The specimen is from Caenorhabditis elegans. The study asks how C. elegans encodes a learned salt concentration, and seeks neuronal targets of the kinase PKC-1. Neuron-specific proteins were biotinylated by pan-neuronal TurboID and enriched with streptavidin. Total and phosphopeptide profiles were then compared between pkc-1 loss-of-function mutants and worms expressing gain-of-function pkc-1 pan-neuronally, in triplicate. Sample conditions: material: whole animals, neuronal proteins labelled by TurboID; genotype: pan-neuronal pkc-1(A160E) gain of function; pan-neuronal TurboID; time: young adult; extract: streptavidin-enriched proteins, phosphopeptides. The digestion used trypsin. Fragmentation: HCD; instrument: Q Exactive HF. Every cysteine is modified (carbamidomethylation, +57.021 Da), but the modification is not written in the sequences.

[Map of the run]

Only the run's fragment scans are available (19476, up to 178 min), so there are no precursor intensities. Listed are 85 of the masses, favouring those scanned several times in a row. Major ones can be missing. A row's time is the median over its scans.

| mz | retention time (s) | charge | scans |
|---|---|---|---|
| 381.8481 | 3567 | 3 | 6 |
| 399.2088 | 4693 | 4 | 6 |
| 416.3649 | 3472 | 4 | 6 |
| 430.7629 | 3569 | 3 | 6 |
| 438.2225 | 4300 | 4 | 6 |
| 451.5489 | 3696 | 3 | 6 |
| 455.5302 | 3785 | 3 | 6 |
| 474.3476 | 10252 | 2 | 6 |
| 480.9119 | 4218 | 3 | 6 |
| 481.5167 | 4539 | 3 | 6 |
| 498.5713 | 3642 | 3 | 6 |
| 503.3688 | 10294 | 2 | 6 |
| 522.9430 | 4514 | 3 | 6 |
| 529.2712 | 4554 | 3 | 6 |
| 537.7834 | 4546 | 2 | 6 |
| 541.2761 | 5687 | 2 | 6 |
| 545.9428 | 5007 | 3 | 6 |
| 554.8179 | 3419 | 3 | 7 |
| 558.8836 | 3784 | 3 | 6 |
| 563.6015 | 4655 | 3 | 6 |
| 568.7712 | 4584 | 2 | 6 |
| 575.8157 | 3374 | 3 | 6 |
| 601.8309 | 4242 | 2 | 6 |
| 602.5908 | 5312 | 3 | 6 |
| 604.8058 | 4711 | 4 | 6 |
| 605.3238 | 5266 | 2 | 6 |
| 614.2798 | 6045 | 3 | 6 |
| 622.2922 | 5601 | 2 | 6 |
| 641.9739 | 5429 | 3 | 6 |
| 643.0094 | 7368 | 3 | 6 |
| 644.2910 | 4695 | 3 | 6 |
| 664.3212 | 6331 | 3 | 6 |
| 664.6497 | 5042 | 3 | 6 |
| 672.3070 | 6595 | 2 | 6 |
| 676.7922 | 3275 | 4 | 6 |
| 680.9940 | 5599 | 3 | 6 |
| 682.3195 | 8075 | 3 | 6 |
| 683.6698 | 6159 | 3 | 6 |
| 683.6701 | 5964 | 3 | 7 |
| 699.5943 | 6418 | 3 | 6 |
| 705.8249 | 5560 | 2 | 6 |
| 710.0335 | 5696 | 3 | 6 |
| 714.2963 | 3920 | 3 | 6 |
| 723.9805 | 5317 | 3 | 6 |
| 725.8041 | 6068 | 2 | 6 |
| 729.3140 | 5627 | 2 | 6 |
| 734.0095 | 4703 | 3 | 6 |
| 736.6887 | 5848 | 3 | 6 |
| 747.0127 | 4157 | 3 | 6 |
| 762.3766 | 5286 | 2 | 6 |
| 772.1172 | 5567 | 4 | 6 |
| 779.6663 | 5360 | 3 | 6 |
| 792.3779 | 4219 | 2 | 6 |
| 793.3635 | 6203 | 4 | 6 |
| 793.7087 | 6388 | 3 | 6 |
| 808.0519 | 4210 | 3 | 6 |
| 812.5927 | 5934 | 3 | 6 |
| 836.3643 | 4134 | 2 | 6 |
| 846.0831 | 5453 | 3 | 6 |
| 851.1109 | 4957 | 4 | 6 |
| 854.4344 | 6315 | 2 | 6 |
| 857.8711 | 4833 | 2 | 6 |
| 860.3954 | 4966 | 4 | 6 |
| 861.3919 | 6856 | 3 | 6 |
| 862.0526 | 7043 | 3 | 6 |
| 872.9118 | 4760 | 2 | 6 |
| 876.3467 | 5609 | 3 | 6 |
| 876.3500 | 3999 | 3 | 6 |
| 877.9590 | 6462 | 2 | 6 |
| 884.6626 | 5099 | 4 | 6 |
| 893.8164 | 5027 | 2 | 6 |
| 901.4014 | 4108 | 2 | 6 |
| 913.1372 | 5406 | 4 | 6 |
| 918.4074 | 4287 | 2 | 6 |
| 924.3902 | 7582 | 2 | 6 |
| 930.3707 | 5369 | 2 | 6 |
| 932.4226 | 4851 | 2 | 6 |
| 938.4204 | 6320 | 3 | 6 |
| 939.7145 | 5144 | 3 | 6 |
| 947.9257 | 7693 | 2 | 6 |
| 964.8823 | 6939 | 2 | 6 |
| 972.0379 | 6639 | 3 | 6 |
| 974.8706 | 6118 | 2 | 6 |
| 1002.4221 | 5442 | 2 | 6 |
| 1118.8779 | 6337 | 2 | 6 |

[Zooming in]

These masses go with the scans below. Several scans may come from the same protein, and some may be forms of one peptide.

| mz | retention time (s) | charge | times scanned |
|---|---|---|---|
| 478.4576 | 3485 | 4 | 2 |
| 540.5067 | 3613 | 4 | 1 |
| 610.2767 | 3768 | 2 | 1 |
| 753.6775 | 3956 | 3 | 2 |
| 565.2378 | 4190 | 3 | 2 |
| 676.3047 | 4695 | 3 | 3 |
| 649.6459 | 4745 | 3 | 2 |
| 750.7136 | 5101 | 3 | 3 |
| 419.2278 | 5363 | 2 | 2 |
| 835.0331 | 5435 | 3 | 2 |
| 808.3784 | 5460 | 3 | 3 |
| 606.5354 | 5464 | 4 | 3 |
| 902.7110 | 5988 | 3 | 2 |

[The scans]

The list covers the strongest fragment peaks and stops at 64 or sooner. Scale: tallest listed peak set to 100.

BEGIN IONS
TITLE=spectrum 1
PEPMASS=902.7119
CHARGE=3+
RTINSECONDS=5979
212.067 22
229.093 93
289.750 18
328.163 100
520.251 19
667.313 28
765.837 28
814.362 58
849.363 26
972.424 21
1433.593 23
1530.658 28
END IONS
Candidates, best first:
* NNVVDDS(+79.97)PASPPPSNYSSMFGSSNR [0.60]
* NNVVDDSPAS(+79.97)PPPSNYSSMFGSSNR [0.30]
The peaks do not settle the modification site.
Protein: C3H1-type domain-containing protein (CELE_T26A8.4, Q22805)
What each peak is (first sequence): 328.163 -> b3; 229.093 -> b2; 814.362 -> y15 2+; 667.313 -> y6; 765.837 -> y14 2+; 1530.658 -> y14; 849.363 -> y16-NH3 2+; 1433.593 -> y13; 212.067 -> b2-NH3; 972.424 -> y9; 520.251 -> y5

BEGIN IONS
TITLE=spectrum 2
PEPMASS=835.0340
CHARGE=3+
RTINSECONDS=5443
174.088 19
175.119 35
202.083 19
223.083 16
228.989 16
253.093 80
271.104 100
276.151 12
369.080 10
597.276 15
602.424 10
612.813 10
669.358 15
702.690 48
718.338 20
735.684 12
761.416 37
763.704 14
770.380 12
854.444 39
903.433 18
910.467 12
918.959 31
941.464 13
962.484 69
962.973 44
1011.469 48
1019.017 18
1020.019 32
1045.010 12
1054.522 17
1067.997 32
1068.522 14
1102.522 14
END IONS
Candidates, best first:
* NSS(+79.97)LSEGEALIES(+79.97)RPPSREER [0.55]
* NSS(+79.97)LSEGEALIESRPPS(+79.97)REER [0.40]
The peaks do not settle the modification site.
Protein: Mitogen-activated protein kinase kinase kinase nsy-1 (nsy-1, Q21029)
What each peak is (first sequence): 271.104 -> b3-H3PO4; 962.484 -> y17-H3PO4 2+; 1011.469 -> y17 2+; 854.444 -> y15-H3PO4 2+; 761.416 -> y13-H3PO4 2+; 175.119 -> y1; 918.959 -> y16-H3PO4 2+; 718.338 -> y11 2+; 202.083 -> b2; 174.088 -> a2; 1019.017 -> y18-H3PO4 2+; 903.433 -> y15 2+; 597.276 -> y9 2+; 669.358 -> y11-H3PO4 2+; 1102.522 -> y19-H3PO4 2+; 612.813 -> y10-H3PO4 2+; 369.080 -> b3

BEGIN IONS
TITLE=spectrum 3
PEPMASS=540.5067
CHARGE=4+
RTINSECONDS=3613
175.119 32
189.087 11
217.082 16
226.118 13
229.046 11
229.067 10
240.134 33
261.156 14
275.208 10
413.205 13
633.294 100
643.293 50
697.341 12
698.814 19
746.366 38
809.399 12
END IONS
Candidates, best first:
* KLM(+15.99)EDLQSEEDKGNHQNK [0.90]
Protein: Myosin-4 (unc-54, P02566)
What each peak is: 633.294 -> b5; 643.293 -> y11 2+; 746.366 -> b6; 698.814 -> y12-NH3 2+; 217.082 -> SE internal; 261.156 -> y2; 697.341 -> y6; 189.087 -> SE-CO internal

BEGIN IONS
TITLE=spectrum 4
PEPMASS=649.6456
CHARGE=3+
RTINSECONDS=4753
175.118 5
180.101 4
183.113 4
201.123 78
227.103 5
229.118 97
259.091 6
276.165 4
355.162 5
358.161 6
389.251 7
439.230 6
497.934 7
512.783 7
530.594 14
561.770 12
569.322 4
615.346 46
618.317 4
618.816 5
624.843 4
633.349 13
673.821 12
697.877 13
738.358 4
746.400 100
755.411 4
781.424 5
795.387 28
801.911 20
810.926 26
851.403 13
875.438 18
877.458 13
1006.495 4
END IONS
Candidates, best first:
* VEEPEQIRSPS(+79.97)PEITR [0.65]
* VEEPEQIRS(+79.97)PSPEITR [0.35]
The peaks do not settle the modification site.
Protein: SET domain-containing protein (CELE_T11G6.5, G5EDY1)
What each peak is (first sequence): 746.400 -> y13-H3PO4 2+; 229.118 -> b2; 201.123 -> a2; 615.346 -> y5; 795.387 -> y13 2+; 810.926 -> y14-H3PO4 2+; 875.438 -> y15-H3PO4 2+; 530.594 -> y13 3+; 851.403 -> y14-NH3 2+; 697.877 -> y12-H3PO4 2+; 633.349 -> y11-H3PO4 2+; 561.770 -> y9 2+; 673.821 -> y11-NH3 2+; 512.783 -> y9-H3PO4 2+; 389.251 -> y3; 358.161 -> b3; 259.091 -> EE internal; 781.424 -> y7-H3PO4; 618.816 -> y10 2+ iso1; 227.103 -> EP internal; 175.118 -> y1; 355.162 -> PEQ internal; 618.317 -> y10 2+; 569.322 -> y10-H3PO4 2+; 276.165 -> y2

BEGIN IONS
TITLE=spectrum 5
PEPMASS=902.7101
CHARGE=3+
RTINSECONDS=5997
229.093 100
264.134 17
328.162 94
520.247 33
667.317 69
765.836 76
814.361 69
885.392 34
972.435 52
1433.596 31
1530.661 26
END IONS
Candidates, best first:
* NNVVDDS(+79.97)PASPPPSNYSSMFGSSNR [0.60]
* NNVVDDSPAS(+79.97)PPPSNYSSMFGSSNR [0.30]
The peaks do not settle the modification site.
Protein: C3H1-type domain-containing protein (CELE_T26A8.4, Q22805)
What each peak is (first sequence): 229.093 -> b2; 328.162 -> b3; 765.836 -> y14 2+; 667.317 -> y6; 814.361 -> y15 2+; 885.392 -> y8; 520.247 -> y5; 1433.596 -> y13; 1530.661 -> y14

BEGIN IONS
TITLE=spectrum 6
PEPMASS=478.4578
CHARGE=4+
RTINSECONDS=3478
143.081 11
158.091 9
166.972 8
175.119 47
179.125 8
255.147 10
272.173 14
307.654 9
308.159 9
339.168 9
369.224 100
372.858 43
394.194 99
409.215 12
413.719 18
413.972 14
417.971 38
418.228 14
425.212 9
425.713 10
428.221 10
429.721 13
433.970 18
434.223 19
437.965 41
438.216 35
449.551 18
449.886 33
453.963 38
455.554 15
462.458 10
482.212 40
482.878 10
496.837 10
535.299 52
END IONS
Candidates, best first:
* ADRDRPM(+15.99)RPS(+79.97)PS(+79.97)PPR [0.90]
Protein: RRM domain-containing protein (rnp-5, Q21155)
What each peak is: 369.224 -> y3; 535.299 -> y5-H3PO4; 175.119 -> y1; 453.963 -> parent-H3PO4 4+; 272.173 -> y2; 462.458 -> parent-CH4SO 4+; 255.147 -> y2-NH3; 158.091 -> y1-NH3; 307.654 -> b5 2+

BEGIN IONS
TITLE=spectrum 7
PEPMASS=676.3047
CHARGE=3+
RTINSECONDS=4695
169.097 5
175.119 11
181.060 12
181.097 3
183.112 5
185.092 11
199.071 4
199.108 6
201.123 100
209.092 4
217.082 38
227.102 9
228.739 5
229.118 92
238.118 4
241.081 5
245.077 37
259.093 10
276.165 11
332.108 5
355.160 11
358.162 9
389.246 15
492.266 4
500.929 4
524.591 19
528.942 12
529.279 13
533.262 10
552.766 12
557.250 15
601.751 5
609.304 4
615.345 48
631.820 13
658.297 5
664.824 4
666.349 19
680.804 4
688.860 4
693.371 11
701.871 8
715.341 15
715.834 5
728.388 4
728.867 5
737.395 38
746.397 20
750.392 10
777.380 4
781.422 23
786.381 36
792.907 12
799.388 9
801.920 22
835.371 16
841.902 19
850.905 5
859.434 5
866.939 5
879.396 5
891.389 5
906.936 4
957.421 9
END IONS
Candidates, best first:
* VEEPEQIRS(+79.97)PS(+79.97)PEITR [0.90]
Protein: SET domain-containing protein (CELE_T11G6.5, G5EDY1)
What each peak is: 201.123 -> a2; 229.118 -> b2; 615.345 -> y5; 786.381 -> y13-H3PO4 2+; 781.422 -> y7-H3PO4; 835.371 -> y13 2+; 389.246 -> y3; 557.250 -> y13 3+; 552.766 -> y9-H3PO4 2+; 175.119 -> y1; 276.165 -> y2; 355.160 -> PEQ internal; 259.093 -> EE internal; 227.102 -> EP internal; 358.162 -> b3; 199.108 -> EP-CO internal; 879.396 -> y7; 850.905 -> y14-H3PO4 2+; 601.751 -> y9 2+; 241.081 -> EE-H2O internal; 658.297 -> y10 2+; 609.304 -> y10-H3PO4 2+; 209.092 -> EP-H2O internal

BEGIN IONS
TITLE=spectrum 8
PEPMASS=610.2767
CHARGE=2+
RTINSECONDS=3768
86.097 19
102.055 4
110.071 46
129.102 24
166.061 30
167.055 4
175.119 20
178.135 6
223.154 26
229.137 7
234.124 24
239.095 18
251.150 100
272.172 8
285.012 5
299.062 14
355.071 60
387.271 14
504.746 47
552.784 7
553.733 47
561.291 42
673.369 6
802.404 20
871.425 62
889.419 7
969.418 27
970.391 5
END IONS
Candidates, best first:
* LHS(+79.97)ENGDLVR [0.99]
Protein: Myosin-4 (unc-54, P02566)
What each peak is: 251.150 -> b2; 871.425 -> y8-H3PO4; 504.746 -> y9-H3PO4 2+; 553.733 -> y9 2+; 110.071 -> imm. H; 561.291 -> parent-H3PO4 2+; 223.154 -> a2; 802.404 -> y7; 175.119 -> y1; 86.097 -> imm. L/I; 387.271 -> y3; 102.055 -> imm. E

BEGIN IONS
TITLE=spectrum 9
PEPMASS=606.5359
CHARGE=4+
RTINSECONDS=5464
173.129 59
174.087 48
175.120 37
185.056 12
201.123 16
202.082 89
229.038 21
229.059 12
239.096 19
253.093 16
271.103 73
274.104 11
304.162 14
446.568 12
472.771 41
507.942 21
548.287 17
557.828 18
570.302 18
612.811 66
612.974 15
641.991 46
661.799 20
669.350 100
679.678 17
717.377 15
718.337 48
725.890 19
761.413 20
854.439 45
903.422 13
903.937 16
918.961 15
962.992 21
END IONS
Candidates, best first:
* NSSLSEGEALIES(+79.97)RPPSREER [0.50]
* NSSLSEGEALIESRPPS(+79.97)REER [0.50]
The peaks do not settle the modification site.
Protein: Mitogen-activated protein kinase kinase kinase nsy-1 (nsy-1, Q21029)
What each peak is (first sequence): 669.350 -> y11-H3PO4 2+; 202.082 -> b2; 271.103 -> b3-H2O; 612.811 -> y10-H3PO4 2+; 173.129 -> SL-CO internal; 174.087 -> a2; 718.337 -> y11 2+; 854.439 -> y15-H3PO4 2+; 175.120 -> y1; 761.413 -> y13-H3PO4 2+; 661.799 -> y10 2+; 725.890 -> y12-H3PO4 2+; 548.287 -> y9-H3PO4 2+; 201.123 -> SL internal; 918.961 -> y16-H3PO4 2+; 304.162 -> y2; 903.422 -> y15 2+; 185.056 -> b2-NH3; 274.104 -> SEG internal

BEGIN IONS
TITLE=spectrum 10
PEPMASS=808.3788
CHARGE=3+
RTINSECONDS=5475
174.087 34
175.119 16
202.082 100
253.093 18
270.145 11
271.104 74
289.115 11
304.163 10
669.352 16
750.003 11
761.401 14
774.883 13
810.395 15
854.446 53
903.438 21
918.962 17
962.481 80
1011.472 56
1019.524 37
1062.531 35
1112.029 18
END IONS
Candidates, best first:
* NSSLSEGEALIESRPPS(+79.97)REER [0.50]
* NSSLSEGEALIES(+79.97)RPPSREER [0.45]
The peaks do not settle the modification site.
Protein: Mitogen-activated protein kinase kinase kinase nsy-1 (nsy-1, Q21029)
What each peak is (first sequence): 202.082 -> b2; 962.481 -> y17-H3PO4 2+; 271.104 -> b3-H2O; 1011.472 -> y17 2+; 854.446 -> y15-H3PO4 2+; 1062.531 -> y19-H3PO4 2+; 174.087 -> a2; 903.438 -> y15 2+; 918.962 -> y16-H3PO4 2+; 175.119 -> y1; 669.352 -> y11-H3PO4 2+; 810.395 -> y13 2+; 774.883 -> y12 2+; 289.115 -> b3; 304.163 -> y2

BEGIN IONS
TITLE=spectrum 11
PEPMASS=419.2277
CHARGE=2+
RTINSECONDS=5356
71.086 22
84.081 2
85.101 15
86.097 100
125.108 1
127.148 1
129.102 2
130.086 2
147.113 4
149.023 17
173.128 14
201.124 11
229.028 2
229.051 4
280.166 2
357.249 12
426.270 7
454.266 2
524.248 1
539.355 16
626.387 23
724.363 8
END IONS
Candidates, best first:
* LSIS(+79.97)PLK [0.95]
Protein: P-type Cu(+) transporter (cua-1, G5EE14)
What each peak is: 86.097 -> imm. L/I; 626.387 -> y6-H3PO4; 539.355 -> y5-H3PO4; 173.128 -> a2; 357.249 -> y3; 201.124 -> b2; 724.363 -> y6; 426.270 -> y4-H3PO4; 147.113 -> y1; 84.081 -> imm. K-NH3; 129.102 -> y1-H2O; 130.086 -> y1-NH3; 524.248 -> y4

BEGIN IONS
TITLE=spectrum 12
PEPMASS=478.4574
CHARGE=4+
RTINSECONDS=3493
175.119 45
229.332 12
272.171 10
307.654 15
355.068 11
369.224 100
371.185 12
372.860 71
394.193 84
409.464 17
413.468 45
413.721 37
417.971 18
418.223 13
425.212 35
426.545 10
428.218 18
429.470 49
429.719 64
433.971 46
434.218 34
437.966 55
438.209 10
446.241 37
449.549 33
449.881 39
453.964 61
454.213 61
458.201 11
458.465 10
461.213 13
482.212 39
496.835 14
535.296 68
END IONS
The same precursor as scan 6 and at about the same time. The peaks in common include scan 6's b5 2+, y1, y2 and y3.
Candidates, best first:
* ADRDRPM(+15.99)RPS(+79.97)PS(+79.97)PPR [0.99]
Protein: RRM domain-containing protein (rnp-5, Q21155)
What each peak is: 369.224 -> y3; 535.296 -> y5-H3PO4; 453.964 -> parent-H3PO4 4+; 454.213 -> parent-H3PO4 4+ iso1; 175.119 -> y1; 307.654 -> b5 2+; 371.185 -> b9 3+; 458.201 -> b4; 272.171 -> y2

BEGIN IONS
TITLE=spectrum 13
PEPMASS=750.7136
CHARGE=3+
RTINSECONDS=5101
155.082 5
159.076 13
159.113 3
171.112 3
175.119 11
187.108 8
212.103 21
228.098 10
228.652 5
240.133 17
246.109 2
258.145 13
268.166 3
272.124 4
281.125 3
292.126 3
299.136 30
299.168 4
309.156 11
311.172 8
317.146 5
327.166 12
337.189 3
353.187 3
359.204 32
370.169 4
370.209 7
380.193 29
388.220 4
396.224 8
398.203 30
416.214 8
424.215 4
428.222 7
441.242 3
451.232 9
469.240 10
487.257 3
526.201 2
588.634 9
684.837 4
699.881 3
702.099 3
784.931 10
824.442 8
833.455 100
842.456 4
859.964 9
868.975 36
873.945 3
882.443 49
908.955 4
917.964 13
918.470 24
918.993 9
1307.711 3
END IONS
Candidates, best first:
* ASASVAPGLQSSASAAVIRS(+79.97)PSR [0.30]
* ASASVAPGLQS(+79.97)SASAAVIRSPSR [0.25]
* ASASVAPGLQSSAS(+79.97)AAVIRSPSR [0.25]
* ASASVAPGLQSS(+79.97)ASAAVIRSPSR [0.20]
The peaks do not settle the modification site.
Protein: Myosin-4 (unc-54, P02566)
What each peak is (first sequence): 833.455 -> y17-H3PO4 2+; 882.443 -> y17 2+; 868.975 -> y18-H3PO4 2+; 359.204 -> y3; 299.136 -> b4-H2O; 918.470 -> y18 2+ iso1; 212.103 -> b3-H2O; 240.133 -> ASV-H2O internal; 258.145 -> ASV internal; 917.964 -> y18 2+; 159.076 -> b2; 175.119 -> y1; 784.931 -> y16-H3PO4 2+; 469.240 -> b6-H2O; 228.098 -> SAS-H2O internal; 396.224 -> PGLQ internal; 416.214 -> b5; 187.108 -> SV internal; 428.222 -> y4-H3PO4; 317.146 -> b4; 155.082 -> PG internal; 388.220 -> a5; 684.837 -> y13 2+; 908.955 -> y18-H2O 2+; 487.257 -> b6; 699.881 -> y14-H3PO4 2+; 268.166 -> VAP internal; 159.113 -> SV-CO internal; 171.112 -> VA internal; 526.201 -> y4; 246.109 -> SAS internal

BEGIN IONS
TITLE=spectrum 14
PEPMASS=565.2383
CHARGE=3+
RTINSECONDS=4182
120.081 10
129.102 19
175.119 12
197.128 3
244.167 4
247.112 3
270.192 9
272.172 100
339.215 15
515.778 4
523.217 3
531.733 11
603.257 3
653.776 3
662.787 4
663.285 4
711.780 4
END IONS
Candidates, best first:
* RLS(+79.97)PSHDDGDFDPR [0.85]
* another sequence or form [0.15]
Protein: C3H1-type domain-containing protein (CELE_T26A8.4, Q22805)
What each peak is: 272.172 -> y2; 339.215 -> b3-H3PO4; 175.119 -> y1; 531.733 -> b10-H3PO4 2+; 120.081 -> imm. F; 270.192 -> b2; 663.285 -> b12-H3PO4 2+ iso1; 662.787 -> b12-H3PO4 2+

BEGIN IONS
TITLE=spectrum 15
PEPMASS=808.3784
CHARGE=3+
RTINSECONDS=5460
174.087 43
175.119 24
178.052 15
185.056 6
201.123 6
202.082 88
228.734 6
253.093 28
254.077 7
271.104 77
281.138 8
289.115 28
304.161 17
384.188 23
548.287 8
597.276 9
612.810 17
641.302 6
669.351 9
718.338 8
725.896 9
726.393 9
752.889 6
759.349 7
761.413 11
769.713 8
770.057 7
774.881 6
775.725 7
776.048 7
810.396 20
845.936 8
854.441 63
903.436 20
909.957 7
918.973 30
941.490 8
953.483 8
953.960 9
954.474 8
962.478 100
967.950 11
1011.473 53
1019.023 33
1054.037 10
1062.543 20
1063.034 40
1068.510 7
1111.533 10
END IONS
Candidates, best first:
* NSSLSEGEALIES(+79.97)RPPSREER [0.60]
* NSSLSEGEALIESRPPS(+79.97)REER [0.35]
The peaks do not settle the modification site.
Protein: Mitogen-activated protein kinase kinase kinase nsy-1 (nsy-1, Q21029)
What each peak is (first sequence): 962.478 -> y17-H3PO4 2+; 202.082 -> b2; 271.104 -> b3-H2O; 854.441 -> y15-H3PO4 2+; 1011.473 -> y17 2+; 174.087 -> a2; 1019.023 -> y18-H3PO4 2+; 918.973 -> y16-H3PO4 2+; 289.115 -> b3; 175.119 -> y1; 384.188 -> b4-H2O; 903.436 -> y15 2+; 1062.543 -> y19-H3PO4 2+; 810.396 -> y13 2+; 612.810 -> y10-H3PO4 2+; 304.161 -> y2; 967.950 -> y16 2+; 761.413 -> y13-H3PO4 2+; 1111.533 -> y19 2+; 597.276 -> y9 2+; 726.393 -> y12-H3PO4 2+ iso1; 669.351 -> y11-H3PO4 2+; 725.896 -> y12-H3PO4 2+; 718.338 -> y11 2+; 548.287 -> y9-H3PO4 2+; 775.725 -> parent-H3PO4 3+; 774.881 -> y12 2+; 185.056 -> b2-NH3; 201.123 -> SL internal

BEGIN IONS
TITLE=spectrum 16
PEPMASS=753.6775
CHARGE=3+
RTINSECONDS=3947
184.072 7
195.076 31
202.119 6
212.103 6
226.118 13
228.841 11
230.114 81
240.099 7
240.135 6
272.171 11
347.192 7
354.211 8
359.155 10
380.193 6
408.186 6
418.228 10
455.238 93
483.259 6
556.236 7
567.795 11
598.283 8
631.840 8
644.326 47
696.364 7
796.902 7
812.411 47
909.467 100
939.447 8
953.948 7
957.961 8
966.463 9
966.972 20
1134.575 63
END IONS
Candidates, best first:
* TQES(+79.97)QVDEKPGAPPAPEAAEK [0.99]
Protein: p-GlycoProtein related (pgp-9, G5EG58)
What each peak is: 909.467 -> y9; 455.238 -> y9 2+; 230.114 -> b2; 1134.575 -> y12; 644.326 -> y6; 812.411 -> y8; 966.972 -> y19-H3PO4 2+ iso1; 226.118 -> PGA internal; 567.795 -> y12 2+; 359.155 -> b3; 418.228 -> y4; 966.463 -> y19-H3PO4 2+; 354.211 -> KPGA internal; 631.840 -> y13 2+; 556.236 -> b5-H3PO4; 696.364 -> y14 2+; 347.192 -> y3; 202.119 -> a2; 212.103 -> b2-H2O

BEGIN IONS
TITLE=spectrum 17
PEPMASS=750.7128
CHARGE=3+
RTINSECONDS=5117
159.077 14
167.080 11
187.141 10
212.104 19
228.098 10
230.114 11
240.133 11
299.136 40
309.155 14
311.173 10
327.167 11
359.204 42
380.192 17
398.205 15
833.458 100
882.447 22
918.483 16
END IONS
Candidates, best first:
* ASASVAPGLQSSASAAVIRS(+79.97)PSR [0.20]
* ASASVAPGLQSSAS(+79.97)AAVIRSPSR [0.10]
* ASASVAPGLQSS(+79.97)ASAAVIRSPSR [0.10]
* ASASVAPGLQS(+79.97)SASAAVIRSPSR [0.10]
* another sequence or form [0.50]
The peaks do not settle the modification site.
Protein: Myosin-4 (unc-54, P02566), if the peptide is right
What each peak is (first sequence): 833.458 -> y17-H3PO4 2+; 359.204 -> y3; 299.136 -> b4-H2O; 882.447 -> y17 2+; 212.104 -> b3-H2O; 398.205 -> y6 2+; 159.077 -> b2; 230.114 -> b3

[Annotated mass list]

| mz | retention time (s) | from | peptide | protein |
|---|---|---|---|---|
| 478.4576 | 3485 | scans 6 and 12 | ADRDRPM(+15.99)RPS(+79.97)PS(+79.97)PPR | rnp-5 |
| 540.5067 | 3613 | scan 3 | KLM(+15.99)EDLQSEEDKGNHQNK | unc-54 |
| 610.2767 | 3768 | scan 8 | LHS(+79.97)ENGDLVR | unc-54 |
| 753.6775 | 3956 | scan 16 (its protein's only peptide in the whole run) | TQES(+79.97)QVDEKPGAPPAPEAAEK | pgp-9 (rests on one peptide) |
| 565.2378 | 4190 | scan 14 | RLS(+79.97)PSHDDGDFDPR | C3H1-type domain-containing protein (Q22805) |
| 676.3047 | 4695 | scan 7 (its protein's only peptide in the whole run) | VEEPEQIRS(+79.97)PS(+79.97)PEITR | SET domain-containing protein (G5EDY1) (rests on one peptide) |
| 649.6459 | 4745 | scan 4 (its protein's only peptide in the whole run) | VEEPEQIRSPS(+79.97)PEITR (site uncertain) | SET domain-containing protein (G5EDY1) (rests on one peptide) |
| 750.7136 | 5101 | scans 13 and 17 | ASASVAPGLQSSASAAVIRS(+79.97)PSR (site uncertain) | unc-54 |
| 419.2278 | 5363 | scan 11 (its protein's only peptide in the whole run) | LSIS(+79.97)PLK | cua-1 (rests on one peptide) |
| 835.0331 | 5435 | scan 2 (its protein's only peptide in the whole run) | NSS(+79.97)LSEGEALIES(+79.97)RPPSREER (site uncertain) | nsy-1 (rests on one peptide) |
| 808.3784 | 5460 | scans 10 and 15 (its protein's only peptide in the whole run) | NSSLSEGEALIES(+79.97)RPPSREER (site uncertain) | nsy-1 (rests on one peptide) |
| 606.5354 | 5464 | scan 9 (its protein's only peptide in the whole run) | NSSLSEGEALIES(+79.97)RPPSREER (site uncertain) | nsy-1 (rests on one peptide) |
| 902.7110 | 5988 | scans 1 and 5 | NNVVDDS(+79.97)PASPPPSNYSSMFGSSNR (site uncertain) | C3H1-type domain-containing protein (Q22805) |

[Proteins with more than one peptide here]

- Scans 1, 5 and 14: 2 peptides of C3H1-type domain-containing protein (CELE_T26A8.4, Q22805). These scans cover residues 127-140 and 460-484 of its 574 residues.
- Scans 3, 8 and 13: 3 peptides of Myosin-4 (unc-54, P02566). These scans cover residues 1014-1031, 1289-1298 and 1935-1957 of its 1963 residues. Scan 17 may belong here too.